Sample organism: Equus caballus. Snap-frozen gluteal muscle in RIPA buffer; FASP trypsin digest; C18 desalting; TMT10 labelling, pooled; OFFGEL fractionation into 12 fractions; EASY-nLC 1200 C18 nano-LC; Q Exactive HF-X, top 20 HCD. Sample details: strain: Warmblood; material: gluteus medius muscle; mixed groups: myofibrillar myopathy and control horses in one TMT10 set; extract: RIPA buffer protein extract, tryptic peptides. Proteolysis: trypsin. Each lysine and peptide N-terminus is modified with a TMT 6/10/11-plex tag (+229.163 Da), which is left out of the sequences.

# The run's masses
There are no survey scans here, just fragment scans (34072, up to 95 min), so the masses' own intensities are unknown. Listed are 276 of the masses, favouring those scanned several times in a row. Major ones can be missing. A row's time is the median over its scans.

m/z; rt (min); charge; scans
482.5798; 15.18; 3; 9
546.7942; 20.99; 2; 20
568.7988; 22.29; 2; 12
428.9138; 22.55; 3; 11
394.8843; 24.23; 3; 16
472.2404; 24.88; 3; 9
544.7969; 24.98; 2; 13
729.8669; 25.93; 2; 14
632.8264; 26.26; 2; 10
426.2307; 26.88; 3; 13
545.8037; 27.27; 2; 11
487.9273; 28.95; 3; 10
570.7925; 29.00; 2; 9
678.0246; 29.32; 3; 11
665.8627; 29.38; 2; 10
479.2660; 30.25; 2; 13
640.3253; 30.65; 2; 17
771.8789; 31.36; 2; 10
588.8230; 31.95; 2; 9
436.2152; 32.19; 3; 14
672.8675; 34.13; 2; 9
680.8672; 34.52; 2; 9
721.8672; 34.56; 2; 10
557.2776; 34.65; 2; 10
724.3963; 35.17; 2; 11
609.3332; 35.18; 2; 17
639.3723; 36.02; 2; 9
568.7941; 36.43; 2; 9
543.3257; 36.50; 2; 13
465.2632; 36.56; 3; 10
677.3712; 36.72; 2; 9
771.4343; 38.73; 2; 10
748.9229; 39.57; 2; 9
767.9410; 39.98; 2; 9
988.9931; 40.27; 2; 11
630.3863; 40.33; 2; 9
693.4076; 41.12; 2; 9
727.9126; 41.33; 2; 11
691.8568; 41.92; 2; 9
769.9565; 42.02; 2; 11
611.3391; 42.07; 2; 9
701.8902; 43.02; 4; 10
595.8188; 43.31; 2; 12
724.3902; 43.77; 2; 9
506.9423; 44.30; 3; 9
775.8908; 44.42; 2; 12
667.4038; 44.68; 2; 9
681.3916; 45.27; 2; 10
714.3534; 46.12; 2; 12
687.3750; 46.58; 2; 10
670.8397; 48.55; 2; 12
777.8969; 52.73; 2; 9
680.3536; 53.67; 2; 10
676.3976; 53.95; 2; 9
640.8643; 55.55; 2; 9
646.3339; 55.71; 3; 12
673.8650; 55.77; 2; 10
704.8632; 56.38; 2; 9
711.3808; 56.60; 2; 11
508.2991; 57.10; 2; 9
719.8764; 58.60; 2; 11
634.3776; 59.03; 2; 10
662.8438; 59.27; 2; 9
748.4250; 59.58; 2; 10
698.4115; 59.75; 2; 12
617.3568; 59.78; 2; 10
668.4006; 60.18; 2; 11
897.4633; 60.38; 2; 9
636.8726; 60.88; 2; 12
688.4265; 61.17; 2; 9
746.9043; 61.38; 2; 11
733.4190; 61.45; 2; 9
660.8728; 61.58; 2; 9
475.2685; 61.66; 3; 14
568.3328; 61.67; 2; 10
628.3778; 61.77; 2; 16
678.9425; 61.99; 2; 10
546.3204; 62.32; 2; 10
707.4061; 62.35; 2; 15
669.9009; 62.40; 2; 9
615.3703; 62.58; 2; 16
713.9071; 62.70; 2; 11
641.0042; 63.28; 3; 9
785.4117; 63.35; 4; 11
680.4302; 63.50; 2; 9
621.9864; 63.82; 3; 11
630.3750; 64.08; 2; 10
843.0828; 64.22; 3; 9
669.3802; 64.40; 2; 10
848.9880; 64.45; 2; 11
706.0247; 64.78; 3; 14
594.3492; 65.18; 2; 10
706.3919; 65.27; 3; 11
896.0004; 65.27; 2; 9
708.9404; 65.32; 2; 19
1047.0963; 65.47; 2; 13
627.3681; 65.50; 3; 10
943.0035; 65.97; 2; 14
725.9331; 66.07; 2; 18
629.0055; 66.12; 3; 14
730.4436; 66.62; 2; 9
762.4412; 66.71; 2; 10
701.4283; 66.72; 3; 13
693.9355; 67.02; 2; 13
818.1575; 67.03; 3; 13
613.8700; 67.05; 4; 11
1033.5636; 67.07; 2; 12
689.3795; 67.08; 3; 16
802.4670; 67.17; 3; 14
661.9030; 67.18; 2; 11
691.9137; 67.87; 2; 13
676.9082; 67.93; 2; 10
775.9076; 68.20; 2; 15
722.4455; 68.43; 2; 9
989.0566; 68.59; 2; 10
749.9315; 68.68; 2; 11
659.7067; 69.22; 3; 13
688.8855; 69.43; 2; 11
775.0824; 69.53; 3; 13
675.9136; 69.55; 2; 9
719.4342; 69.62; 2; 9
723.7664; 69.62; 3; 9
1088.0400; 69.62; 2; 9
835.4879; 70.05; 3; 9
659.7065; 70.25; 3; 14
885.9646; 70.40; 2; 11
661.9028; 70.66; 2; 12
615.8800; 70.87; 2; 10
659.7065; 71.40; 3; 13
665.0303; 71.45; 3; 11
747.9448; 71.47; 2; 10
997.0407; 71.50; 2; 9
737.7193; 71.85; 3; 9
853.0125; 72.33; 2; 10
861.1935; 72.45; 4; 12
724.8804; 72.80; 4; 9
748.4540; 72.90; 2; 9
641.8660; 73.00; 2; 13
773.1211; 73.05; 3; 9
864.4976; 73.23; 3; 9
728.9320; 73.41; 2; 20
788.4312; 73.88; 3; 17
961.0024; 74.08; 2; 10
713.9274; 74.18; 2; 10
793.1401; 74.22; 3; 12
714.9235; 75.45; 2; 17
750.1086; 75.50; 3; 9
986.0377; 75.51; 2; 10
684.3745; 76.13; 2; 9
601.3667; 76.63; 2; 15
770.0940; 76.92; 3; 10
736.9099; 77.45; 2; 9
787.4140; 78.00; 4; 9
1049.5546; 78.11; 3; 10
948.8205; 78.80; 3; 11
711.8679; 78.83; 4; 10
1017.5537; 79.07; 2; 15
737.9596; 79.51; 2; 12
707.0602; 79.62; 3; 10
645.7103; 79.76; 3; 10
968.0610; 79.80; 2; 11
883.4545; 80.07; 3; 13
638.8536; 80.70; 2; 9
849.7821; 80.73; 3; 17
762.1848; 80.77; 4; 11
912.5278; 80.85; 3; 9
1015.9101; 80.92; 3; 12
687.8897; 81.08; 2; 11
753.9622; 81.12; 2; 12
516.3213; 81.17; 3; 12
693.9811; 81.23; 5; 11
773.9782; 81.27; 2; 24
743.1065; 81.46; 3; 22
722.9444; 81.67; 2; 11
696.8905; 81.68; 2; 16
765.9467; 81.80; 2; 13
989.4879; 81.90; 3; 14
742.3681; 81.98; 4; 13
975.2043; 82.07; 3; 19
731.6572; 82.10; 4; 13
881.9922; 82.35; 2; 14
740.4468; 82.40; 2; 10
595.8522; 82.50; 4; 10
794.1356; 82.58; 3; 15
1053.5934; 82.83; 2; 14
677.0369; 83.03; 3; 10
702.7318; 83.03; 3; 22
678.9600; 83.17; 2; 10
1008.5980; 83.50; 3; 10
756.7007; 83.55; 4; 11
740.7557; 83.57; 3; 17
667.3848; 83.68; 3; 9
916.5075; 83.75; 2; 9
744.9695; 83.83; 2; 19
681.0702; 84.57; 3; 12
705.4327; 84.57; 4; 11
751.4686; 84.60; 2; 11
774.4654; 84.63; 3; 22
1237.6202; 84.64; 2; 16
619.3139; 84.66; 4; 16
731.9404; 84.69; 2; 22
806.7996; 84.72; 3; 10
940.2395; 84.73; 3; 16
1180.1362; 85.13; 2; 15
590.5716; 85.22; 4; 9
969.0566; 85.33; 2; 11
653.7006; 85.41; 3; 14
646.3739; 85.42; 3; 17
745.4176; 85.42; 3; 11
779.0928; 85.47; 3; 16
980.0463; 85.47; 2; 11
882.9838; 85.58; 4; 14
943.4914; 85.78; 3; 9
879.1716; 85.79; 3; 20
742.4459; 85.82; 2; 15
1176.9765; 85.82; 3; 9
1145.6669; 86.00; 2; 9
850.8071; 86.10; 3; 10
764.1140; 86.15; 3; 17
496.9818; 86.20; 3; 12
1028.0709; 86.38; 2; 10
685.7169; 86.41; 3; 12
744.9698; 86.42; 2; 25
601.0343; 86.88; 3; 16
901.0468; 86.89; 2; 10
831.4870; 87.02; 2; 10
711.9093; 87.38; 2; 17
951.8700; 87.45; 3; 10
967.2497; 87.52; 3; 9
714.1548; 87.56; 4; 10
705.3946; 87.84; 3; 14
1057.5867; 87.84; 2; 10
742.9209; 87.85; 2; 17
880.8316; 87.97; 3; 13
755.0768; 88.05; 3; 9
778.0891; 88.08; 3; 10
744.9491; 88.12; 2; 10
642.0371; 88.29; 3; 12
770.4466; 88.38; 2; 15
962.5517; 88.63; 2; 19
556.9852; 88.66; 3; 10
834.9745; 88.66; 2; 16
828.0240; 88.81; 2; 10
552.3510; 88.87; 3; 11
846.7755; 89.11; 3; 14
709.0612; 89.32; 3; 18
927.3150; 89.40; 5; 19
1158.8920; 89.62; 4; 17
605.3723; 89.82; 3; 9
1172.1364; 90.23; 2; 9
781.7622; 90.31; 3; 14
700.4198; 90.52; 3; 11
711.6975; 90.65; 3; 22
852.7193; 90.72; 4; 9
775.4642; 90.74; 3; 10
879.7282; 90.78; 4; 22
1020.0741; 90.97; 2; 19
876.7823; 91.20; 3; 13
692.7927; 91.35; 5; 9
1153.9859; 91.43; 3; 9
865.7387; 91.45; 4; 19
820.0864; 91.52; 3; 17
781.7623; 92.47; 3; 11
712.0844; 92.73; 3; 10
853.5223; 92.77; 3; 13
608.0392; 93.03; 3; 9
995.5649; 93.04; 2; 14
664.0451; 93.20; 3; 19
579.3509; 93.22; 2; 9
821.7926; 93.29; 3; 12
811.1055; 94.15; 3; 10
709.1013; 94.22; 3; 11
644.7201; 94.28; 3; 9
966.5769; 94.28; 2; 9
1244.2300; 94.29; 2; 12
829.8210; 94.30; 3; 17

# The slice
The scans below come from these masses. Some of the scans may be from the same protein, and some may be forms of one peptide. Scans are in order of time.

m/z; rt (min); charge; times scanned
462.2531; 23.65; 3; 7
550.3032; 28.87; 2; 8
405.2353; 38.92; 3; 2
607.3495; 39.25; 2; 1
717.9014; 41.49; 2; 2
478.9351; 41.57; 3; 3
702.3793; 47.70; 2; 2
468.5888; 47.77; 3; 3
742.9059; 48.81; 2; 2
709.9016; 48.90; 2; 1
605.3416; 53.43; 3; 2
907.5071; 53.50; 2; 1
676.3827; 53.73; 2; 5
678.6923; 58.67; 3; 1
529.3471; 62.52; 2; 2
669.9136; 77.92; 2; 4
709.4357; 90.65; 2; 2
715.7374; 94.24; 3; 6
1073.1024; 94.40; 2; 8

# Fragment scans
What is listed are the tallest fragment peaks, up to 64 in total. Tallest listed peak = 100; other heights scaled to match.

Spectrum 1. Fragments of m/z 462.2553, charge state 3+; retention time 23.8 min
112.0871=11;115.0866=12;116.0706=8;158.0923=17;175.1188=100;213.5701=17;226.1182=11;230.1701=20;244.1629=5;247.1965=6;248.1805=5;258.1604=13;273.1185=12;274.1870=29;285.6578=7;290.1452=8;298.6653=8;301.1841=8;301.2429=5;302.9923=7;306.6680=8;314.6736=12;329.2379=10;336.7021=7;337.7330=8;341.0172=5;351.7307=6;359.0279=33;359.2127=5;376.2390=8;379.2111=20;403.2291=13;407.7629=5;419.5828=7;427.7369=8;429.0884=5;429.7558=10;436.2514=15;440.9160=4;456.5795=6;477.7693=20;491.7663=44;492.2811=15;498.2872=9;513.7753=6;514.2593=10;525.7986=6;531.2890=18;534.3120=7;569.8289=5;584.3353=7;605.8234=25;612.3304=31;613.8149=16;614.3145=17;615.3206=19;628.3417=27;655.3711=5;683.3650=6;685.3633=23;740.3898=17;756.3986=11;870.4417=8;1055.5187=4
Peptide candidates: {"ERNAGPQIDR": "99%"}
Protein: Glycogen debranching enzyme (AGL, A8BQB4)
Fragment matches: 112.0871 -> imm(R-NH3) | 158.0923 -> y1-NH3 | 175.1188 -> y1 | 226.1182 -> int(PQ) | 230.1701 -> cleaved tag | 258.1604 -> b2++ | 273.1185 -> y2-NH3 | 290.1452 -> y2 | 306.6680 -> b3-NH3++ | 314.6736 -> y5++ | 359.2127 -> b1 | 379.2111 -> b5++ | 403.2291 -> y3 | 427.7369 -> b6++ | 456.5795 -> parent-NH3+++ | 491.7663 -> b7++ | 498.2872 -> b2-NH3 | 513.7753 -> y9++ | 514.2593 -> y4-NH3 | 531.2890 -> y4 | 605.8234 -> b9++ | 612.3304 -> b3-NH3 | 628.3417 -> y5 | 683.3650 -> b4-NH3 | 685.3633 -> y6 | 740.3898 -> b5-NH3 | 756.3986 -> y7 | 870.4417 -> y8

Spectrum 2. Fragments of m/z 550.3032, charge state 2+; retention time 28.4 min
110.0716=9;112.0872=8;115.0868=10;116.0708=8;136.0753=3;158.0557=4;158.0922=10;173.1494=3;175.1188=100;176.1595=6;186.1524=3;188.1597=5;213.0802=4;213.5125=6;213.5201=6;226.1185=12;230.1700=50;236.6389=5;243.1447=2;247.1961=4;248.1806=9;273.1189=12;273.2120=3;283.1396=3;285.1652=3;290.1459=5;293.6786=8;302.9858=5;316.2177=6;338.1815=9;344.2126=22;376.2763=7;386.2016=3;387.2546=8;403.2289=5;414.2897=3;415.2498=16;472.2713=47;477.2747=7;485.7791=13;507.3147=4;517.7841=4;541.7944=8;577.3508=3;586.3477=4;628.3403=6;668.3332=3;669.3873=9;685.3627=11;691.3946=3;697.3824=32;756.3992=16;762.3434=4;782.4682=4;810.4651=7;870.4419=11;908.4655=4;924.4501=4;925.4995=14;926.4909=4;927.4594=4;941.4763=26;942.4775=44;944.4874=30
Compared with scan 1, this peptide measures about 285.15 Da lighter. Recurring here: that scan's y1, y2, y3, y5, y6 and y7.
Peptide candidates: {"NAGPQIDR": "99%"}
Protein: Glycogen debranching enzyme (AGL, A8BQB4)
Fragment matches: 112.0872 -> imm(R-NH3) | 158.0922 -> y1-NH3 | 175.1188 -> y1 | 226.1185 -> int(PQ) | 230.1700 -> cleaved tag | 273.1189 -> y2-NH3 | 283.1396 -> int(GPQ) | 290.1459 -> y2 | 316.2177 -> a1 | 344.2126 -> b1 | 386.2016 -> y3-NH3 | 387.2546 -> a2 | 403.2289 -> y3 | 415.2498 -> b2 | 472.2713 -> b3 | 541.7944 -> parent-NH3++ | 628.3403 -> y5 | 668.3332 -> y6-NH3 | 669.3873 -> a5 | 685.3627 -> y6 | 697.3824 -> b5 | 756.3992 -> y7 | 782.4682 -> a6 | 810.4651 -> b6 | 908.4655 -> b7-NH3 | 925.4995 -> b7

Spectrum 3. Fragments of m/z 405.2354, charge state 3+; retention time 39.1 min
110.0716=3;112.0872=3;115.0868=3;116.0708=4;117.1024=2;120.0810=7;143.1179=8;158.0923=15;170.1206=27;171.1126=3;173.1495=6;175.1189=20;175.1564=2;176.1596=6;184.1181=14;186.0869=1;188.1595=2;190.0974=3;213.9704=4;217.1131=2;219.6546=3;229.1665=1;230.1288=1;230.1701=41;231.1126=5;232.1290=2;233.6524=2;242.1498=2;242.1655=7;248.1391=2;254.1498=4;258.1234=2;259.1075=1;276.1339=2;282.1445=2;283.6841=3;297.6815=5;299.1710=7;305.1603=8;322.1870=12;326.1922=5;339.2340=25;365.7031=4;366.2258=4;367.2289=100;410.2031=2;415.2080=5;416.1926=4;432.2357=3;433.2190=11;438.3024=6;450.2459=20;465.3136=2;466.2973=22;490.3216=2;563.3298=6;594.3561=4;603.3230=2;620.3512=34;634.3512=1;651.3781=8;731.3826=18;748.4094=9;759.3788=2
Peptide candidates: {"HVQGIQFR": "99%"}
Protein: Glycogen debranching enzyme (AGL, A8BQB4)
Fragment matches: 110.0716 -> imm(H) | 112.0872 -> imm(R-NH3) | 120.0810 -> imm(F) | 143.1179 -> int(GI-CO) | 158.0923 -> y1-NH3 | 171.1126 -> int(GI) | 175.1189 -> y1 | 184.1181 -> b1++ | 186.0869 -> int(QG) | 217.1131 -> y3-NH3++ | 230.1701 -> cleaved tag | 233.6524 -> b2++ | 242.1498 -> int(IQ) | 248.1391 -> int(QF-CO) | 276.1339 -> int(QF) | 297.6815 -> b3++ | 299.1710 -> int(QGI) | 305.1603 -> y2-NH3 | 322.1870 -> y2 | 326.1922 -> b4++ | 339.2340 -> a1 | 367.2289 -> b1 | 432.2357 -> y3-H2O | 433.2190 -> y3-NH3 | 438.3024 -> a2 | 450.2459 -> y3 | 466.2973 -> b2 | 563.3298 -> y4 | 594.3561 -> b3 | 603.3230 -> y5-NH3 | 620.3512 -> y5 | 634.3512 -> b4-NH3 | 651.3781 -> b4 | 731.3826 -> y6-NH3 | 748.4094 -> y6

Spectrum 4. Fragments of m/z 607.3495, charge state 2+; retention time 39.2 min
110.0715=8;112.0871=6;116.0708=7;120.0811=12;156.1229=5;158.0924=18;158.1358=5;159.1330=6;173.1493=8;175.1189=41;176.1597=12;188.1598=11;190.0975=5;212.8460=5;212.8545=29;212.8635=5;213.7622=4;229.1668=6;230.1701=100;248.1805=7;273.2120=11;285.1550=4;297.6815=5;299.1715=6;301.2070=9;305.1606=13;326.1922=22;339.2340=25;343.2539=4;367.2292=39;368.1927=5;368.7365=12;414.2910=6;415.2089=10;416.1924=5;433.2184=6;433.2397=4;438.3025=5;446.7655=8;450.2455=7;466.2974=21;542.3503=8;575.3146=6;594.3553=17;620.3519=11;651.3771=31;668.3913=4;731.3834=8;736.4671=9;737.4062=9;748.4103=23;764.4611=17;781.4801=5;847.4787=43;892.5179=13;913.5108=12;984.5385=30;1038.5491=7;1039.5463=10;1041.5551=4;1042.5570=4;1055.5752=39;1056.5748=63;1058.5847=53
Same neutral mass as scan 3, at another charge and at about the same time. Shared peaks include that scan's b2, b3, b4, b4++, y1, y3, y5 and y6.
Peptide candidates: {"HVQGIQFR": "99%"}
Protein: Glycogen debranching enzyme (AGL, A8BQB4)
Fragment matches: 110.0715 -> imm(H) | 112.0871 -> imm(R-NH3) | 120.0811 -> imm(F) | 158.0924 -> y1-NH3 | 175.1189 -> y1 | 230.1701 -> cleaved tag | 285.1550 -> int(VQG) | 299.1715 -> int(QGI) | 305.1606 -> y2-NH3 | 326.1922 -> b4++ | 339.2340 -> a1 | 367.2292 -> b1 | 433.2184 -> y3-NH3 | 438.3025 -> a2 | 446.7655 -> b6++ | 450.2455 -> y3 | 466.2974 -> b2 | 594.3553 -> b3 | 620.3519 -> y5 | 651.3771 -> b4 | 731.3834 -> y6-NH3 | 736.4671 -> a5 | 748.4103 -> y6 | 764.4611 -> b5 | 847.4787 -> y7 | 892.5179 -> b6

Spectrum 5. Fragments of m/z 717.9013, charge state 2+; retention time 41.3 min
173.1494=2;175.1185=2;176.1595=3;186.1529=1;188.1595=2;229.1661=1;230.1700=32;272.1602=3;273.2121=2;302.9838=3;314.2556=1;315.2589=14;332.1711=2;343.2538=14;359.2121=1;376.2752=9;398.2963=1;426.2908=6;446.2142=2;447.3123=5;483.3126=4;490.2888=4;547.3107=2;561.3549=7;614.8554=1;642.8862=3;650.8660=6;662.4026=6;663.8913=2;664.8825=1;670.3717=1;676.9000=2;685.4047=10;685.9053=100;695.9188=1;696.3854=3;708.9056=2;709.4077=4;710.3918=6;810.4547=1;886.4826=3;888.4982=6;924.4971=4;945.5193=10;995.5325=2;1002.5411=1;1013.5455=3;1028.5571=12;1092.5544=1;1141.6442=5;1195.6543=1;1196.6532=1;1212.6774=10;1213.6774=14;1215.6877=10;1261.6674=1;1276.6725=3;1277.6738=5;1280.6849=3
Peptide candidates: {"LM[Oxidation]GPETNAK": "99%"}
Protein: Glycogen debranching enzyme (AGL, A8BQB4)
Fragment matches: 230.1700 -> cleaved tag | 315.2589 -> a1 | 343.2538 -> b1 | 376.2752 -> y1 | 426.2908 -> b2-CH4SO | 447.3123 -> y2 | 483.3126 -> b3-CH4SO | 490.2888 -> b2 | 547.3107 -> b3 | 561.3549 -> y3 | 662.4026 -> y4 | 685.9053 -> parent-CH4SO++ | 708.9056 -> parent-H2O++ | 709.4077 -> b5-CH4SO | 810.4547 -> b6-CH4SO | 888.4982 -> y6 | 924.4971 -> b7-CH4SO | 945.5193 -> y7 | 995.5325 -> b8-CH4SO | 1028.5571 -> y8-CH4SO | 1092.5544 -> y8

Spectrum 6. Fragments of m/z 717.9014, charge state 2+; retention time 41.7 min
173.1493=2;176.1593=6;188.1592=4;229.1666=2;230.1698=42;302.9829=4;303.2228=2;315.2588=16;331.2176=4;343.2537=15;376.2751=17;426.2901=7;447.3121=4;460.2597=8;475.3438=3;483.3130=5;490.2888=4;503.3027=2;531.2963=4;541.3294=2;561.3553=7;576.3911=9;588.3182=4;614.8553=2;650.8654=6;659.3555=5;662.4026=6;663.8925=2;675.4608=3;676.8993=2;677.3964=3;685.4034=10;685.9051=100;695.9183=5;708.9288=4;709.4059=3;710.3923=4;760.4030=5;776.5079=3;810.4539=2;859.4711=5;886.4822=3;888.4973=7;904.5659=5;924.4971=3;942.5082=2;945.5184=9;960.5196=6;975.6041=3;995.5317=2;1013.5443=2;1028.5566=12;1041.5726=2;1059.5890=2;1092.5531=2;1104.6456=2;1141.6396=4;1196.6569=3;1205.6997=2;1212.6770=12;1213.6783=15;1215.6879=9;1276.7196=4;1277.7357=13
The same precursor as scan 5 and at about the same time. Shared peaks include that scan's b2, y1, y2, y3, y4, y6, y7 and y8.
Peptide candidates: {"LM[Oxidation]GPETNAK": "99%"}
Protein: Glycogen debranching enzyme (AGL, A8BQB4)
Fragment matches: 230.1698 -> cleaved tag | 315.2588 -> a1 | 343.2537 -> b1 | 376.2751 -> y1 | 426.2901 -> b2-CH4SO | 447.3121 -> y2 | 483.3130 -> b3-CH4SO | 490.2888 -> b2 | 561.3553 -> y3 | 662.4026 -> y4 | 685.9051 -> parent-CH4SO++ | 709.4059 -> b5-CH4SO | 810.4539 -> b6-CH4SO | 888.4973 -> y6 | 924.4971 -> b7-CH4SO | 945.5184 -> y7 | 995.5317 -> b8-CH4SO | 1028.5566 -> y8-CH4SO | 1092.5531 -> y8
Probable second peptide in the scan: TEAGATVTVK (2+), giving 460.2597 -> b2 | 475.3438 -> y2 | 531.2963 -> b3 | 576.3911 -> y3 | 588.3182 -> b4 | 659.3555 -> b5 | 675.4608 -> y4 | 760.4030 -> b6 | 776.5079 -> y5 | 859.4711 -> b7 | 904.5659 -> y7 | 960.5196 -> b8 | 975.6041 -> y8 | 1059.5890 -> b9 | 1104.6456 -> y9

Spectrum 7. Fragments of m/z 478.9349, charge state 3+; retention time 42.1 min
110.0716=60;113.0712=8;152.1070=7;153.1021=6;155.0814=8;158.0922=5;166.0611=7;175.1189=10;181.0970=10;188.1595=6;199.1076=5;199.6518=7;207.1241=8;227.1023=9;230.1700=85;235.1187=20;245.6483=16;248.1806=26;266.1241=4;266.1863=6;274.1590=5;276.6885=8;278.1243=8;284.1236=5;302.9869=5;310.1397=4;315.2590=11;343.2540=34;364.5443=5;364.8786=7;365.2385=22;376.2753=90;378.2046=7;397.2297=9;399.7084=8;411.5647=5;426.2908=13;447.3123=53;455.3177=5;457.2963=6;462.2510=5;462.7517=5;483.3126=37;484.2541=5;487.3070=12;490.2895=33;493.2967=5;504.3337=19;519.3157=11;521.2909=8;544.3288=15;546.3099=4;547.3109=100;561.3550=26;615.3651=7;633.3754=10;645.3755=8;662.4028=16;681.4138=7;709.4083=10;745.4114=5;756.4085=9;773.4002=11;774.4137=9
The same neutral mass as scan 5, at another charge. Recurring here: scan 5's b1, b2, b3, y1, y2, y3 and y4.
Peptide candidates: {"LM[Oxidation]GPETNAK": "99%"}
Protein: Glycogen debranching enzyme (AGL, A8BQB4)
Fragment matches: 155.0814 -> int(GP) | 199.1076 -> int(PE-CO) | 227.1023 -> int(PE) | 230.1700 -> cleaved tag | 284.1236 -> int(GPE) | 315.2590 -> a1 | 343.2540 -> b1 | 376.2753 -> y1 | 426.2908 -> b2-CH4SO | 447.3123 -> y2 | 483.3126 -> b3-CH4SO | 490.2895 -> b2 | 519.3157 -> a3 | 544.3288 -> y3-NH3 | 547.3109 -> b3 | 561.3550 -> y3 | 645.3755 -> y4-NH3 | 662.4028 -> y4 | 709.4083 -> b5-CH4SO | 745.4114 -> a5 | 773.4002 -> b5 | 774.4137 -> y5-NH3

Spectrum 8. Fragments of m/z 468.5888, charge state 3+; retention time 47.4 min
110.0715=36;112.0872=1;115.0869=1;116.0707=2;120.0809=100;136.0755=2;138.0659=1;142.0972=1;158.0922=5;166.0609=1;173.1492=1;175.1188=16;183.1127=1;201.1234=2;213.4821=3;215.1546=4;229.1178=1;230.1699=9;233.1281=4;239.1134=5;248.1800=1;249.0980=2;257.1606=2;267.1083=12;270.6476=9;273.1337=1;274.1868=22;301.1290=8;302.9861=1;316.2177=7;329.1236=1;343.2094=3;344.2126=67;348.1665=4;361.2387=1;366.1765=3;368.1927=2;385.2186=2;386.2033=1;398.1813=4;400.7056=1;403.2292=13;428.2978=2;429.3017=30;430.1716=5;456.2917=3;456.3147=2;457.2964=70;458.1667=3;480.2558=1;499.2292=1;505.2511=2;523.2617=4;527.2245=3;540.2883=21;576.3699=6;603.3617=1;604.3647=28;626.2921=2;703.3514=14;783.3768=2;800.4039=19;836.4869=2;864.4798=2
Peptide candidates: {"NIFPYHEVR": "99%"}
Protein: Glycogen debranching enzyme (AGL, A8BQB4)
Fragment matches: 110.0715 -> imm(H) | 112.0872 -> imm(R-NH3) | 120.0809 -> imm(F) | 136.0755 -> imm(Y) | 158.0922 -> y1-NH3 | 175.1188 -> y1 | 201.1234 -> int(EV-CO) | 229.1178 -> int(EV) | 230.1699 -> cleaved tag | 239.1134 -> int(HE-CO) | 249.0980 -> int(HE-H2O) | 257.1606 -> y2-NH3 | 267.1083 -> int(HE) | 270.6476 -> y4++ | 273.1337 -> int(YH-CO) | 274.1868 -> y2 | 301.1290 -> int(YH) | 316.2177 -> a1 | 344.2126 -> b1 | 348.1665 -> int(HEV-H2O) | 366.1765 -> int(HEV) | 385.2186 -> y3-H2O | 386.2033 -> y3-NH3 | 398.1813 -> int(PYH) | 400.7056 -> y6++ | 403.2292 -> y3 | 429.3017 -> a2 | 430.1716 -> int(YHE) | 457.2964 -> b2 | 523.2617 -> y4-NH3 | 527.2245 -> int(PYHE) | 540.2883 -> y4 | 576.3699 -> a3 | 604.3647 -> b3 | 626.2921 -> int(PYHEV) | 703.3514 -> y5 | 783.3768 -> y6-NH3 | 800.4039 -> y6 | 836.4869 -> a5 | 864.4798 -> b5

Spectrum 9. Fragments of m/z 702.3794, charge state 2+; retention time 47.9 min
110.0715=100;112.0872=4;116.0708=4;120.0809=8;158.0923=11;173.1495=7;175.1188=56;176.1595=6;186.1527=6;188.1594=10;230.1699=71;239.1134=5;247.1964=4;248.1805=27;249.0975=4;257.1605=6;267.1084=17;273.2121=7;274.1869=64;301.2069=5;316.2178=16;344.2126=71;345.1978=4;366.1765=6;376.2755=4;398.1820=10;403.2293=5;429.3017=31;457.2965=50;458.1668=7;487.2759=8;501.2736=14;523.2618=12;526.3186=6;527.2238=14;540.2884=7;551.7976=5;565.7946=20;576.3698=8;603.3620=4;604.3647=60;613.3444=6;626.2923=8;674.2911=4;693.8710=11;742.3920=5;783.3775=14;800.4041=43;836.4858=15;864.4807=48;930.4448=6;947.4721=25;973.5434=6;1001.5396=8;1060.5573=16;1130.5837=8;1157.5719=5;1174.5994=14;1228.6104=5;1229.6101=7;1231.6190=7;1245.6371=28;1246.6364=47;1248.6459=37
Same neutral mass as scan 8, in a different charge state and at about the same time. Shared peaks include scan 8's b2, b3, b5, y1, y2, y3, y4 and y6.
Peptide candidates: {"NIFPYHEVR": "99%"}
Protein: Glycogen debranching enzyme (AGL, A8BQB4)
Fragment matches: 110.0715 -> imm(H) | 112.0872 -> imm(R-NH3) | 120.0809 -> imm(F) | 158.0923 -> y1-NH3 | 175.1188 -> y1 | 230.1699 -> cleaved tag | 239.1134 -> int(HE-CO) | 249.0975 -> int(HE-H2O) | 257.1605 -> y2-NH3 | 267.1084 -> int(HE) | 274.1869 -> y2 | 316.2178 -> a1 | 344.2126 -> b1 | 366.1765 -> int(HEV) | 398.1820 -> int(PYH) | 403.2293 -> y3 | 429.3017 -> a2 | 457.2965 -> b2 | 501.2736 -> b6++ | 523.2618 -> y4-NH3 | 527.2238 -> int(PYHE) | 540.2884 -> y4 | 565.7946 -> b7++ | 576.3698 -> a3 | 604.3647 -> b3 | 626.2923 -> int(PYHEV) | 693.8710 -> parent-NH3++ | 783.3775 -> y6-NH3 | 800.4041 -> y6 | 836.4858 -> a5 | 864.4807 -> b5 | 930.4448 -> y7-NH3 | 947.4721 -> y7 | 973.5434 -> a6 | 1001.5396 -> b6 | 1060.5573 -> y8 | 1130.5837 -> b7

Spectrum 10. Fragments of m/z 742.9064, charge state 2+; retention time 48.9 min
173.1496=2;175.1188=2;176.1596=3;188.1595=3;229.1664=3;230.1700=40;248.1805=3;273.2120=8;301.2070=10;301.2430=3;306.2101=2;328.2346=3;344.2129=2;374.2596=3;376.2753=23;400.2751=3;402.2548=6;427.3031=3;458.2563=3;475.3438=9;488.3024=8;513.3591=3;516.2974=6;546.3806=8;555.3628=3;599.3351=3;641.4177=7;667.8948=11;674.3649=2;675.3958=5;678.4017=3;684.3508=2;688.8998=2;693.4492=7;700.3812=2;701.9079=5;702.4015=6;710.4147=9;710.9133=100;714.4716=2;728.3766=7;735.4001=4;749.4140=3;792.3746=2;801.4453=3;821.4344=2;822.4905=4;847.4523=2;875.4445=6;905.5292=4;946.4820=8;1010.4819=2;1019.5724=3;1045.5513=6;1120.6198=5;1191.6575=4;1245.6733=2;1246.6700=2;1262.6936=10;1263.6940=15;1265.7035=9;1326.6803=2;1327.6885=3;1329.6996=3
Peptide candidates: {"ATNM[Oxidation]EFAVK": "99%"}
Protein: Ribosomal protein S6 kinase (RPS6KA3, A0A9L0RJJ0)
Fragment matches: 230.1700 -> cleaved tag | 273.2120 -> a1 | 301.2070 -> b1 | 374.2596 -> a2 | 376.2753 -> y1 | 402.2548 -> b2 | 475.3438 -> y2 | 488.3024 -> a3 | 516.2974 -> b3 | 546.3806 -> y3 | 599.3351 -> b4-CH4SO | 693.4492 -> y4 | 710.9133 -> parent-CH4SO++ | 728.3766 -> b5-CH4SO | 792.3746 -> b5 | 822.4905 -> y5 | 875.4445 -> b6-CH4SO | 905.5292 -> y6-CH4SO | 946.4820 -> b7-CH4SO | 1010.4819 -> b7 | 1019.5724 -> y7-CH4SO | 1045.5513 -> b8-CH4SO | 1120.6198 -> y8-CH4SO

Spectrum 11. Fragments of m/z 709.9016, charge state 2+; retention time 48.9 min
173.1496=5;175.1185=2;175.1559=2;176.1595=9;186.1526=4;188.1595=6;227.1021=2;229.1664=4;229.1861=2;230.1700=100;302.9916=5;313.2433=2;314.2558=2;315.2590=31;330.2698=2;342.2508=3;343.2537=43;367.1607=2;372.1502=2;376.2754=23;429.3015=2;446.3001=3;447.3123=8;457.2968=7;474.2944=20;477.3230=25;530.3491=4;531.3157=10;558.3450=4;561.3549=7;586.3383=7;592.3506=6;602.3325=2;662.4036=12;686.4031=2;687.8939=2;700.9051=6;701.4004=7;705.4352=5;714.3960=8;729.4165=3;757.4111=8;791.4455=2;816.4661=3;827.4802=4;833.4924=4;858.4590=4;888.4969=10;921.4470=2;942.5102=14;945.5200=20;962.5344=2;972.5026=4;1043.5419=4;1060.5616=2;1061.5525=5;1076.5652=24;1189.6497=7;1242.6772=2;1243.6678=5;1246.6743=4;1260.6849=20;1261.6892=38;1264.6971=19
Against scan 7, the neutral mass is about 15.99 Da lighter. The peaks in common include scan 7's b1, y1, y2, y3 and y4. Moved by the same mass: scan 7's b2 to 474.2944, b3 to 531.3157, b5 to 757.4111.
Peptide candidates: {"LMGPETNAK": "99%"}
Protein: Glycogen debranching enzyme (AGL, A8BQB4)
Fragment matches: 227.1021 -> int(PE) | 230.1700 -> cleaved tag | 315.2590 -> a1 | 343.2537 -> b1 | 376.2754 -> y1 | 429.3015 -> y2-H2O | 446.3001 -> a2 | 447.3123 -> y2 | 474.2944 -> b2 | 531.3157 -> b3 | 561.3549 -> y3 | 662.4036 -> y4 | 700.9051 -> parent-H2O++ | 701.4004 -> parent-NH3++ | 729.4165 -> a5 | 757.4111 -> b5 | 791.4455 -> y5 | 858.4590 -> b6 | 888.4969 -> y6 | 945.5200 -> y7 | 972.5026 -> b7 | 1043.5419 -> b8 | 1076.5652 -> y8

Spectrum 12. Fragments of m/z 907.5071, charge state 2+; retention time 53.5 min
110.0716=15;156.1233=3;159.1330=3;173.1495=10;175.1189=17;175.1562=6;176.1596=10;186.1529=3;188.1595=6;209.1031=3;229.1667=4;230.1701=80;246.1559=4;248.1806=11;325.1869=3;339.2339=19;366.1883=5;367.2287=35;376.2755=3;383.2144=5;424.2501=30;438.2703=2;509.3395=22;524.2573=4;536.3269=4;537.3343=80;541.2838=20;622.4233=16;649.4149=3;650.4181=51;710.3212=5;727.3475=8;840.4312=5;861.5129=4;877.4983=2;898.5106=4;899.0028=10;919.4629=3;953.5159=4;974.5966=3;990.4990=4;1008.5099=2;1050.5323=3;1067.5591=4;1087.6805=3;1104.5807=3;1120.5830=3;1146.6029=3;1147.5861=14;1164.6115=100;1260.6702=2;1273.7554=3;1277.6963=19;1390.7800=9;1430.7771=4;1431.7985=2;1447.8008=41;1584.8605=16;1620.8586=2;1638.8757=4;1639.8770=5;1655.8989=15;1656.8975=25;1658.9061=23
Peptide candidates: {"HGLIPNLLGEGTHAR": "99%"}
Protein: Glycogen debranching enzyme (AGL, A8BQB4)
Fragment matches: 110.0716 -> imm(H) | 175.1189 -> y1 | 209.1031 -> int(HA) | 230.1701 -> cleaved tag | 246.1559 -> y2 | 325.1869 -> int(IPN) | 339.2339 -> a1 | 366.1883 -> y3-NH3 | 367.2287 -> b1 | 383.2144 -> y3 | 424.2501 -> b2 | 438.2703 -> int(LIPN) | 509.3395 -> a3 | 524.2573 -> y5-NH3 | 537.3343 -> b3 | 541.2838 -> y5 | 622.4233 -> a4 | 650.4181 -> b4 | 710.3212 -> y7-NH3 | 727.3475 -> y7 | 840.4312 -> y8 | 861.5129 -> b6 | 898.5106 -> parent-H2O++ | 899.0028 -> parent-NH3++ | 953.5159 -> y9 | 974.5966 -> b7 | 1050.5323 -> y10-NH3 | 1067.5591 -> y10 | 1087.6805 -> b8 | 1146.6029 -> y11-H2O | 1147.5861 -> y11-NH3 | 1164.6115 -> y11 | 1260.6702 -> y12-NH3 | 1273.7554 -> b10 | 1277.6963 -> y12 | 1390.7800 -> y13 | 1430.7771 -> y14-NH3 | 1447.8008 -> y14

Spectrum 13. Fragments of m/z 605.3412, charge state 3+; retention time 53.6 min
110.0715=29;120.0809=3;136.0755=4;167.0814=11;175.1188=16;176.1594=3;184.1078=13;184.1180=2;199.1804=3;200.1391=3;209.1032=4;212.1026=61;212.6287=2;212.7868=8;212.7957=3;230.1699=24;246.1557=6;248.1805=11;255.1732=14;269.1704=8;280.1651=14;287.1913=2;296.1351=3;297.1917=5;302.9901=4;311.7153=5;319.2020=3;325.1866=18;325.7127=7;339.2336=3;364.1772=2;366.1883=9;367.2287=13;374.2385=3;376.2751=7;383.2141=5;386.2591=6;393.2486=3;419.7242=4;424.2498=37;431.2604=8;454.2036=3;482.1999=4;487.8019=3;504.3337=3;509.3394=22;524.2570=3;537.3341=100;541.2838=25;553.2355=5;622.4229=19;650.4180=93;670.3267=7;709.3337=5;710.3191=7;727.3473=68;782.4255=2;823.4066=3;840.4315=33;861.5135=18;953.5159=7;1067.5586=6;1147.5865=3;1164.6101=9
Same neutral mass as scan 12, at another charge and at about the same time. Recurring here: that scan's y2, y3, y5, y7, y8, y9, y10 and y11.
Peptide candidates: {"HGLIPNLLGEGTHAR": "99%"}
Protein: Glycogen debranching enzyme (AGL, A8BQB4)
Fragment matches: 110.0715 -> imm(H) | 175.1188 -> y1 | 184.1078 -> int(PN-CO) | 184.1180 -> b1++ | 209.1032 -> int(HA) | 212.1026 -> int(PN) | 212.6287 -> b2++ | 230.1699 -> cleaved tag | 246.1557 -> y2 | 269.1704 -> b3++ | 296.1351 -> int(GTH) | 325.1866 -> int(IPN) | 325.7127 -> b4++ | 339.2336 -> a1 | 364.1772 -> y7++ | 366.1883 -> y3-NH3 | 367.2287 -> b1 | 374.2385 -> b5++ | 383.2141 -> y3 | 424.2498 -> b2 | 431.2604 -> b6++ | 487.8019 -> b7++ | 509.3394 -> a3 | 524.2570 -> y5-NH3 | 537.3341 -> b3 | 541.2838 -> y5 | 622.4229 -> a4 | 650.4180 -> b4 | 670.3267 -> y6 | 709.3337 -> y7-H2O | 710.3191 -> y7-NH3 | 727.3473 -> y7 | 823.4066 -> y8-NH3 | 840.4315 -> y8 | 861.5135 -> b6 | 953.5159 -> y9 | 1067.5586 -> y10 | 1147.5865 -> y11-NH3 | 1164.6101 -> y11

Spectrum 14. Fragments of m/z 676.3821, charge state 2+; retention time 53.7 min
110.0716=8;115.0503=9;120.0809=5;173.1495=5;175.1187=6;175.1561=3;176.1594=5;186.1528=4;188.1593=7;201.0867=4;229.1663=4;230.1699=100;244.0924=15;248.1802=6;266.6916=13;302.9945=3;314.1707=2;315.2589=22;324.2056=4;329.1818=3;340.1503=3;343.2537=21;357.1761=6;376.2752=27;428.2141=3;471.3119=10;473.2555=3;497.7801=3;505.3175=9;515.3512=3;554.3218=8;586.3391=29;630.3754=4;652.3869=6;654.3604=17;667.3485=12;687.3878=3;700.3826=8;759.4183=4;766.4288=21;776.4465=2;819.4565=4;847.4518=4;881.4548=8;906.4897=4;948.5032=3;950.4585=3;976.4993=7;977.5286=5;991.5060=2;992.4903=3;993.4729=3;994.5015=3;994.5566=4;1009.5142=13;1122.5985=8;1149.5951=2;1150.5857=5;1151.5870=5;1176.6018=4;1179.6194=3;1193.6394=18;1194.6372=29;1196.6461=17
Peptide candidates: {"IQDNFEK": "99%"}
Protein: Glycogen debranching enzyme (AGL, A8BQB4)
Fragment matches: 120.0809 -> imm(F) | 230.1699 -> cleaved tag | 315.2589 -> a1 | 343.2537 -> b1 | 376.2752 -> y1 | 471.3119 -> b2 | 505.3175 -> y2 | 586.3391 -> b3 | 652.3869 -> y3 | 700.3826 -> b4 | 766.4288 -> y4 | 819.4565 -> a5 | 847.4518 -> b5 | 881.4548 -> y5 | 948.5032 -> a6 | 976.4993 -> b6 | 991.5060 -> y6-H2O | 992.4903 -> y6-NH3 | 1009.5142 -> y6

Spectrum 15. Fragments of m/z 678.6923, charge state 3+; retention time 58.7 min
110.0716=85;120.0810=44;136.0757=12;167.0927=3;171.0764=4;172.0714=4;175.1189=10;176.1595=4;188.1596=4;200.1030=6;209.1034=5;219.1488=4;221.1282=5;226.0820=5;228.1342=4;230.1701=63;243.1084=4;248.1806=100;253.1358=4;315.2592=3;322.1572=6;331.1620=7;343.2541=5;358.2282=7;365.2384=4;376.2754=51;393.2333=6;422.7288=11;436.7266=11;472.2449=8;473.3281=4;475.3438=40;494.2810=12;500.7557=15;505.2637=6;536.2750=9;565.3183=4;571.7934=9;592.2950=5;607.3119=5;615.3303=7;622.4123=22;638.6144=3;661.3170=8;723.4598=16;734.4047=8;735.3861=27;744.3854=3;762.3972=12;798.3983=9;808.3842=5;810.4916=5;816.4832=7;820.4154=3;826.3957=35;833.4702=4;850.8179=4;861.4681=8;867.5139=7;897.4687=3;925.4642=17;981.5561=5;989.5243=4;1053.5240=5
Peptide candidates: {"QM[Oxidation]SSFVQNGSTFVK": "99%"}
Protein: Glycogen debranching enzyme (AGL, A8BQB4)
Fragment matches: 120.0810 -> imm(F) | 230.1701 -> cleaved tag | 358.2282 -> b1 | 376.2754 -> y1 | 475.3438 -> y2 | 505.2637 -> b2 | 592.2950 -> b3 | 615.3303 -> b4-CH4SO | 622.4123 -> y3 | 661.3170 -> b4-H2O | 723.4598 -> y4 | 762.3972 -> b5-CH4SO | 798.3983 -> a5 | 808.3842 -> b5-H2O | 810.4916 -> y5 | 826.3957 -> b5 | 861.4681 -> b6-CH4SO | 867.5139 -> y6 | 897.4687 -> a6 | 925.4642 -> b6 | 981.5561 -> y7 | 989.5243 -> b7-CH4SO | 1053.5240 -> b7

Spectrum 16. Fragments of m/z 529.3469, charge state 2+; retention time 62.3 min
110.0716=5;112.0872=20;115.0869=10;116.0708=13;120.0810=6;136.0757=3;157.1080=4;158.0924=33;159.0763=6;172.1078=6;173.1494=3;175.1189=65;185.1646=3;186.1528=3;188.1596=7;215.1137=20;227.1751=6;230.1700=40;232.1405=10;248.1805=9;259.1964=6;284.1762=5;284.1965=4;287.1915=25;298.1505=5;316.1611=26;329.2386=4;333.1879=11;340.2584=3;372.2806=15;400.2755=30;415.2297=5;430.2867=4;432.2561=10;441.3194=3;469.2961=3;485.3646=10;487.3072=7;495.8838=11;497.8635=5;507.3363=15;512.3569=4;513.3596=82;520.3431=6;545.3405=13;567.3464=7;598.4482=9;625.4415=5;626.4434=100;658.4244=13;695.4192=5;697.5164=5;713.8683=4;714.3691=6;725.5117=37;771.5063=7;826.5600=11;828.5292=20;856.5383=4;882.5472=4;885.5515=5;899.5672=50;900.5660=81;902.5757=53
Peptide candidates: {"GLLLVTGR": "99%"}
Protein: Glycogen debranching enzyme (AGL, A8BQB4)
Fragment matches: 112.0872 -> imm(R-NH3) | 157.1080 -> y1-H2O | 158.0924 -> y1-NH3 | 159.0763 -> int(TG) | 175.1189 -> y1 | 215.1137 -> y2-NH3 | 227.1751 -> int(LL) | 230.1700 -> cleaved tag | 232.1405 -> y2 | 259.1964 -> a1 | 287.1915 -> b1 | 316.1611 -> y3-NH3 | 333.1879 -> y3 | 340.2584 -> int(LLL) | 372.2806 -> a2 | 400.2755 -> b2 | 415.2297 -> y4-NH3 | 432.2561 -> y4 | 485.3646 -> a3 | 513.3596 -> b3 | 520.3431 -> parent-H2O++ | 545.3405 -> y5 | 598.4482 -> a4 | 626.4434 -> b4 | 658.4244 -> y6 | 697.5164 -> a5 | 725.5117 -> b5 | 771.5063 -> y7 | 826.5600 -> b6

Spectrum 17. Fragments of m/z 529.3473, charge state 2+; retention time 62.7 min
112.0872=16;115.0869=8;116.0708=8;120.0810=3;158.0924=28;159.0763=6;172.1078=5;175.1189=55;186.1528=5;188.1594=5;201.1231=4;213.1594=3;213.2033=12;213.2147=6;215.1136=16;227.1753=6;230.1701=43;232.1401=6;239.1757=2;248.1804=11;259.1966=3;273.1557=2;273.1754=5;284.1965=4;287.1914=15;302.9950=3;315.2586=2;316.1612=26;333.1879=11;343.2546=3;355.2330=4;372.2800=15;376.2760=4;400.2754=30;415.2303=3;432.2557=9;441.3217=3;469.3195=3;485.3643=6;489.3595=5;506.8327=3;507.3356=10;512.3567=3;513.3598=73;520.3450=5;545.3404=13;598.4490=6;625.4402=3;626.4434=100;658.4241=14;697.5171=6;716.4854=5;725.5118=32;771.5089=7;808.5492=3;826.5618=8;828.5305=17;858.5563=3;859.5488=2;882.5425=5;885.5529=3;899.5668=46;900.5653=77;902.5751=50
The same precursor as scan 16 and at about the same time. The peaks in common include that scan's b6, y1, y2, y3, y4, y5, y6 and y7.
Peptide candidates: {"GLLLVTGR": "99%"}
Protein: Glycogen debranching enzyme (AGL, A8BQB4)
Fragment matches: 112.0872 -> imm(R-NH3) | 158.0924 -> y1-NH3 | 159.0763 -> int(TG) | 175.1189 -> y1 | 201.1231 -> int(VT) | 213.1594 -> int(LV) | 215.1136 -> y2-NH3 | 227.1753 -> int(LL) | 230.1701 -> cleaved tag | 232.1401 -> y2 | 259.1966 -> a1 | 273.1754 -> y5++ | 287.1914 -> b1 | 316.1612 -> y3-NH3 | 333.1879 -> y3 | 372.2800 -> a2 | 400.2754 -> b2 | 415.2303 -> y4-NH3 | 432.2557 -> y4 | 485.3643 -> a3 | 513.3598 -> b3 | 520.3450 -> parent-H2O++ | 545.3404 -> y5 | 598.4490 -> a4 | 626.4434 -> b4 | 658.4241 -> y6 | 697.5171 -> a5 | 725.5118 -> b5 | 771.5089 -> y7 | 808.5492 -> b6-H2O | 826.5618 -> b6

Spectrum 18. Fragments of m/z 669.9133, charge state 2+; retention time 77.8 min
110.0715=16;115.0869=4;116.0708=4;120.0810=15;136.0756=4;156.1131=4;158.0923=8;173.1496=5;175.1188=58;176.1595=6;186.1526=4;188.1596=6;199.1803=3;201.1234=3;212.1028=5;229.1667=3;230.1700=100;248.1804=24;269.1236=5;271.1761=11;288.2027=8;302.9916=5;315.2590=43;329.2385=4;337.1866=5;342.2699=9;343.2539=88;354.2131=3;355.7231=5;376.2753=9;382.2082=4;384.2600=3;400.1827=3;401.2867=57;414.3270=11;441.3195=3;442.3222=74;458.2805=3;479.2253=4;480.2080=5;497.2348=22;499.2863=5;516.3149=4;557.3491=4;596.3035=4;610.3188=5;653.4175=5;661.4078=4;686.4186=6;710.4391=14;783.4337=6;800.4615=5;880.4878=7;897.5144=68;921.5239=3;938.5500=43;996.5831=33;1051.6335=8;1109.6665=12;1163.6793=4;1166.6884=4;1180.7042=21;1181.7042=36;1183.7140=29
Peptide candidates: {"IVPNGLDILR": "99%"}
Protein: Glycogen debranching enzyme (AGL, A8BQB4)
Fragment matches: 158.0923 -> y1-NH3 | 175.1188 -> y1 | 212.1028 -> int(PN) | 230.1700 -> cleaved tag | 269.1236 -> int(PNG) | 271.1761 -> y2-NH3 | 288.2027 -> y2 | 315.2590 -> a1 | 343.2539 -> b1 | 382.2082 -> int(PNGL) | 384.2600 -> y3-NH3 | 400.1827 -> int(NGLD) | 401.2867 -> y3 | 414.3270 -> a2 | 442.3222 -> b2 | 497.2348 -> int(PNGLD) | 499.2863 -> y4-NH3 | 516.3149 -> y4 | 610.3188 -> int(PNGLDI) | 653.4175 -> b4 | 661.4078 -> parent-NH3++ | 686.4186 -> y6 | 710.4391 -> b5 | 783.4337 -> y7-NH3 | 800.4615 -> y7 | 880.4878 -> y8-NH3 | 897.5144 -> y8 | 921.5239 -> b7-NH3 | 938.5500 -> b7 | 996.5831 -> y9 | 1051.6335 -> b8

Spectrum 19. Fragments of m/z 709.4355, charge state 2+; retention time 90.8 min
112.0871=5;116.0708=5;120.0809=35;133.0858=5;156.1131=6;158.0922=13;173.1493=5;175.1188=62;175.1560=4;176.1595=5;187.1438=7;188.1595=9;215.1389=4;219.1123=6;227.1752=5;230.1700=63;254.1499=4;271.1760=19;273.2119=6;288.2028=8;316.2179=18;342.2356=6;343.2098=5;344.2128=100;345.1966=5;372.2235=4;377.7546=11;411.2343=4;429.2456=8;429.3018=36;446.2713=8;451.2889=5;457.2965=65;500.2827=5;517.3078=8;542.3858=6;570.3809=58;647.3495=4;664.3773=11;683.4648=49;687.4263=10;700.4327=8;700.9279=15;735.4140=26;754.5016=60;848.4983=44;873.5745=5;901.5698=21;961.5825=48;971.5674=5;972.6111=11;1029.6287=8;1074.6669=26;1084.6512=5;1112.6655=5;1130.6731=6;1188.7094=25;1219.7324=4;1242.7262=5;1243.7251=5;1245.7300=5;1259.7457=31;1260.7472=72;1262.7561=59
Peptide candidates: {"NIILAFAGTLR": "99%"}
Protein: Glycogen debranching enzyme (AGL, A8BQB4)
Fragment matches: 112.0871 -> imm(R-NH3) | 120.0809 -> imm(F) | 158.0922 -> y1-NH3 | 175.1188 -> y1 | 187.1438 -> int(TL-CO) | 215.1389 -> int(TL) | 219.1123 -> int(AF) | 227.1752 -> int(II) | 230.1700 -> cleaved tag | 271.1760 -> y2-NH3 | 288.2028 -> y2 | 316.2179 -> a1 | 344.2128 -> b1 | 372.2235 -> y3-NH3 | 429.2456 -> y4-NH3 | 429.3018 -> a2 | 446.2713 -> y4 | 457.2965 -> b2 | 500.2827 -> y5-NH3 | 517.3078 -> y5 | 542.3858 -> a3 | 570.3809 -> b3 | 647.3495 -> y6-NH3 | 664.3773 -> y6 | 683.4648 -> b4 | 700.4327 -> parent-H2O++ | 700.9279 -> parent-NH3++ | 735.4140 -> y7 | 754.5016 -> b5 | 848.4983 -> y8 | 873.5745 -> a6 | 901.5698 -> b6 | 961.5825 -> y9 | 972.6111 -> b7 | 1029.6287 -> b8 | 1074.6669 -> y10 | 1112.6655 -> b9-H2O | 1130.6731 -> b9

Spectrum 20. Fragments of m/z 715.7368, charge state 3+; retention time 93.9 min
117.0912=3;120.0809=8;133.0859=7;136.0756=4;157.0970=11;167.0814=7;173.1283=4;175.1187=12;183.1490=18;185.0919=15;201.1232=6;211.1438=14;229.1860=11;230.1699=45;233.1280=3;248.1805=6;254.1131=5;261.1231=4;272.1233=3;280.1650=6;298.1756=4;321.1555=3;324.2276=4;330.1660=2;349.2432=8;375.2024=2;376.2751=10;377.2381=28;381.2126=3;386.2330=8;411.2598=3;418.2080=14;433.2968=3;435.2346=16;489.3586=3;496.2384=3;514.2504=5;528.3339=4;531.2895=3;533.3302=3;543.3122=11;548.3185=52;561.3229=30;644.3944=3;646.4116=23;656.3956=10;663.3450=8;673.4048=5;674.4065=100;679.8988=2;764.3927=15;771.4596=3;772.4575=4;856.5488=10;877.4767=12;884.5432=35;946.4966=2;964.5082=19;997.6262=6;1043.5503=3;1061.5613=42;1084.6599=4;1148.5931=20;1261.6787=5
Peptide candidates: {"FPSLPLLSPSLTDLPYR": "99%"}
Protein: Glycogen debranching enzyme (AGL, A8BQB4)
Fragment matches: 120.0809 -> imm(F) | 136.0756 -> imm(Y) | 157.0970 -> int(PS-CO) | 167.0814 -> int(PS-H2O) | 173.1283 -> int(SL-CO) | 175.1187 -> y1 | 183.1490 -> int(LP-CO) | 185.0919 -> int(PS) | 201.1232 -> int(SL) | 211.1438 -> int(LP) | 230.1699 -> cleaved tag | 233.1280 -> int(PY-CO) | 254.1131 -> int(SPS-H2O) | 261.1231 -> int(PY) | 272.1233 -> int(SPS) | 280.1650 -> int(PSL-H2O) | 298.1756 -> int(PSL) | 321.1555 -> y2-NH3 | 324.2276 -> int(LPL) | 330.1660 -> int(LTD) | 349.2432 -> a1 | 377.2381 -> b1 | 411.2598 -> int(SLPL) | 418.2080 -> y3-NH3 | 435.2346 -> y3 | 514.2504 -> int(PSLTD) | 531.2895 -> y9++ | 533.3302 -> a3 | 543.3122 -> b3-H2O | 548.3185 -> y4 | 561.3229 -> b3 | 646.4116 -> a4 | 656.3956 -> b4-H2O | 663.3450 -> y5 | 674.4065 -> b4 | 764.3927 -> y6 | 771.4596 -> b5 | 856.5488 -> a6 | 877.4767 -> y7 | 884.5432 -> b6 | 946.4966 -> y8-H2O | 964.5082 -> y8 | 997.6262 -> b7 | 1043.5503 -> y9-H2O | 1061.5613 -> y9 | 1084.6599 -> b8 | 1148.5931 -> y10 | 1261.6787 -> y11

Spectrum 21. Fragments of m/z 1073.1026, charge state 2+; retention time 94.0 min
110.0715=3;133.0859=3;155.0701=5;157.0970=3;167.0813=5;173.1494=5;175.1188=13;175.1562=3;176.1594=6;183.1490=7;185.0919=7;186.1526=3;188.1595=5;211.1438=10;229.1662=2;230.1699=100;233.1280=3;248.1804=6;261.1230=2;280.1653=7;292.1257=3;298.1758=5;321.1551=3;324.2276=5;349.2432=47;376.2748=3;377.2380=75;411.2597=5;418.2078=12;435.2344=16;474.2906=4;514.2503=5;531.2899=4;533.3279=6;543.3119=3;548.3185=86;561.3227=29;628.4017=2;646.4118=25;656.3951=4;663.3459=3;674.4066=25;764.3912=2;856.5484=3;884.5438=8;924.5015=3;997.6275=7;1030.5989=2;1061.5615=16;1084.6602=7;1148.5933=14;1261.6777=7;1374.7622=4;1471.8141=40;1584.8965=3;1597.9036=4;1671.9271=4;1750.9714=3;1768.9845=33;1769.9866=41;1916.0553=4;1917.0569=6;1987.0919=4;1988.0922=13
The same neutral mass as scan 20, at another charge and at about the same time. The peaks in common include scan 20's y3, y4, y5, y6, y9, y9++, y10 and y11.
Peptide candidates: {"FPSLPLLSPSLTDLPYR": "99%"}
Protein: Glycogen debranching enzyme (AGL, A8BQB4)
Fragment matches: 157.0970 -> int(PS-CO) | 167.0813 -> int(PS-H2O) | 175.1188 -> y1 | 183.1490 -> int(LP-CO) | 185.0919 -> int(PS) | 211.1438 -> int(LP) | 230.1699 -> cleaved tag | 233.1280 -> int(PY-CO) | 261.1230 -> int(PY) | 280.1653 -> int(PSL-H2O) | 298.1758 -> int(PSL) | 321.1551 -> y2-NH3 | 324.2276 -> int(LPL) | 349.2432 -> a1 | 377.2380 -> b1 | 411.2597 -> int(SLPL) | 418.2078 -> y3-NH3 | 435.2344 -> y3 | 474.2906 -> b2 | 514.2503 -> int(PSLTD) | 531.2899 -> y9++ | 533.3279 -> a3 | 543.3119 -> b3-H2O | 548.3185 -> y4 | 561.3227 -> b3 | 646.4118 -> a4 | 656.3951 -> b4-H2O | 663.3459 -> y5 | 674.4066 -> b4 | 764.3912 -> y6 | 856.5484 -> a6 | 884.5438 -> b6 | 997.6275 -> b7 | 1061.5615 -> y9 | 1084.6602 -> b8 | 1148.5933 -> y10 | 1261.6777 -> y11 | 1374.7622 -> y12 | 1471.8141 -> y13 | 1584.8965 -> y14 | 1597.9036 -> b13 | 1671.9271 -> y15 | 1750.9714 -> y16-H2O | 1768.9845 -> y16 | 1769.9866 -> y16 isotope

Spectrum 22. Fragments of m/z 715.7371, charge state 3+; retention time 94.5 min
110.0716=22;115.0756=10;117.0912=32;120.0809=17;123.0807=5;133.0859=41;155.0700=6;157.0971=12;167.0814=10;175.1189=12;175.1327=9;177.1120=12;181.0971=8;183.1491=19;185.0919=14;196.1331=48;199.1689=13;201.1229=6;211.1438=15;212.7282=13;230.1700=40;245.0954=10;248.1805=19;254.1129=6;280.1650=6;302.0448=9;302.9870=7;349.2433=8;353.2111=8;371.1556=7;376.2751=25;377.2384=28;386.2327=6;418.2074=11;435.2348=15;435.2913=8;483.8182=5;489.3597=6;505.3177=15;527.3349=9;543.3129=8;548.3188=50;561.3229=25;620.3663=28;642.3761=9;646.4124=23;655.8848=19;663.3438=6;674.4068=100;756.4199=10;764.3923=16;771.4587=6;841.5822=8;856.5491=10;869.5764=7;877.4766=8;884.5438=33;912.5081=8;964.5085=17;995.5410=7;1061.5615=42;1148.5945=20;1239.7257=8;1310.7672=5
Same precursor as scan 20. Recurring here: that scan's y3, y4, y5, y6, y7, y8, y9 and y10.
Peptide candidates: {"FPSLPLLSPSLTDLPYR": "99%"}
Protein: Glycogen debranching enzyme (AGL, A8BQB4)
Fragment matches: 120.0809 -> imm(F) | 157.0971 -> int(PS-CO) | 167.0814 -> int(PS-H2O) | 175.1189 -> y1 | 183.1491 -> int(LP-CO) | 185.0919 -> int(PS) | 201.1229 -> int(SL) | 211.1438 -> int(LP) | 230.1700 -> cleaved tag | 349.2433 -> a1 | 377.2384 -> b1 | 418.2074 -> y3-NH3 | 435.2348 -> y3 | 543.3129 -> b3-H2O | 548.3188 -> y4 | 561.3229 -> b3 | 646.4124 -> a4 | 663.3438 -> y5 | 674.4068 -> b4 | 764.3923 -> y6 | 771.4587 -> b5 | 856.5491 -> a6 | 877.4766 -> y7 | 884.5438 -> b6 | 964.5085 -> y8 | 1061.5615 -> y9 | 1148.5945 -> y10

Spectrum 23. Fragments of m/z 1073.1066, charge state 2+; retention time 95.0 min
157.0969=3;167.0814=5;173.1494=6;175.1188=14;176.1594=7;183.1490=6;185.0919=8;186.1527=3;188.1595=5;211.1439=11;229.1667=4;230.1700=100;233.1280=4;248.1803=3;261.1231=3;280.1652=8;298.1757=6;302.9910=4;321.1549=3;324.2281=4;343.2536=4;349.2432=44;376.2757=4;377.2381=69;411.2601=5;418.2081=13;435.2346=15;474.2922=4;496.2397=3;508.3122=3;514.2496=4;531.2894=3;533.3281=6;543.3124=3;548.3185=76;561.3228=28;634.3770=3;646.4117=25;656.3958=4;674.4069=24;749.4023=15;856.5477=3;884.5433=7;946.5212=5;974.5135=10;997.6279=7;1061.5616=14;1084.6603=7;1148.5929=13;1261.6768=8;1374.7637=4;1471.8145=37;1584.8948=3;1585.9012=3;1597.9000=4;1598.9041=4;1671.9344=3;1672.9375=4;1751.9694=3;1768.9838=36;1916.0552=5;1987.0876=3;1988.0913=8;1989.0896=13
Same precursor as scan 21. Shared peaks include that scan's y9++, y10, y11, y12, y13, y14, y15 and y16.
Peptide candidates: {"FPSLPLLSPSLTDLPYR": "99%"}
Protein: Glycogen debranching enzyme (AGL, A8BQB4)
Fragment matches: 157.0969 -> int(PS-CO) | 167.0814 -> int(PS-H2O) | 175.1188 -> y1 | 183.1490 -> int(LP-CO) | 185.0919 -> int(PS) | 211.1439 -> int(LP) | 230.1700 -> cleaved tag | 233.1280 -> int(PY-CO) | 261.1231 -> int(PY) | 280.1652 -> int(PSL-H2O) | 298.1757 -> int(PSL) | 321.1549 -> y2-NH3 | 324.2281 -> int(LPL) | 349.2432 -> a1 | 377.2381 -> b1 | 411.2601 -> int(SLPL) | 418.2081 -> y3-NH3 | 435.2346 -> y3 | 474.2922 -> b2 | 508.3122 -> int(PSLPL) | 514.2496 -> int(PSLTD) | 531.2894 -> y9++ | 533.3281 -> a3 | 543.3124 -> b3-H2O | 548.3185 -> y4 | 561.3228 -> b3 | 646.4117 -> a4 | 656.3958 -> b4-H2O | 674.4069 -> b4 | 856.5477 -> a6 | 884.5433 -> b6 | 997.6279 -> b7 | 1061.5616 -> y9 | 1084.6603 -> b8 | 1148.5929 -> y10 | 1261.6768 -> y11 | 1374.7637 -> y12 | 1471.8145 -> y13 | 1584.8948 -> y14 | 1585.9012 -> y14 isotope | 1597.9000 -> b13 | 1598.9041 -> b13 isotope | 1671.9344 -> y15 | 1672.9375 -> y15 isotope | 1751.9694 -> y16-NH3 | 1768.9838 -> y16

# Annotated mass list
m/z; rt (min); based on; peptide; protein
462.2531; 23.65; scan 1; ERNAGPQIDR; AGL
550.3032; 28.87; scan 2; NAGPQIDR; AGL
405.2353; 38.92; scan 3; HVQGIQFR; AGL
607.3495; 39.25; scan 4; HVQGIQFR; AGL
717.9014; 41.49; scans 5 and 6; LM[Oxidation]GPETNAK; AGL
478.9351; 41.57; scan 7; LM[Oxidation]GPETNAK; AGL
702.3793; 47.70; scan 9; NIFPYHEVR; AGL
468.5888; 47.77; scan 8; NIFPYHEVR; AGL
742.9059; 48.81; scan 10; ATNM[Oxidation]EFAVK; RPS6KA3
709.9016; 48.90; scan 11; LMGPETNAK; AGL
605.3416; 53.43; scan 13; HGLIPNLLGEGTHAR; AGL
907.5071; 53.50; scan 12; HGLIPNLLGEGTHAR; AGL
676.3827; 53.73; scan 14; IQDNFEK; AGL
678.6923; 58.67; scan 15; QM[Oxidation]SSFVQNGSTFVK; AGL
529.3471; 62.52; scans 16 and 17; GLLLVTGR; AGL
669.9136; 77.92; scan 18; IVPNGLDILR; AGL
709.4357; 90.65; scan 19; NIILAFAGTLR; AGL
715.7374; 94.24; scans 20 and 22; FPSLPLLSPSLTDLPYR; AGL
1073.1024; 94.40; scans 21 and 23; FPSLPLLSPSLTDLPYR; AGL

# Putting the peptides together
- Scans 1, 2, 3, 4, 5, 6, 7, 8, 9, 11, 12, 13, 14, 15, 16, 17, 18, 19, 20, 21, 22 and 23: 12 peptides of Glycogen debranching enzyme (AGL, A8BQB4). These scans cover residues 1026-1039, 1054-1070, 1110-1117, 1123-1148, 1168-1177, 1212-1229, 1305-1313, 1332-1338 and 1469-1477 of its 1533 residues.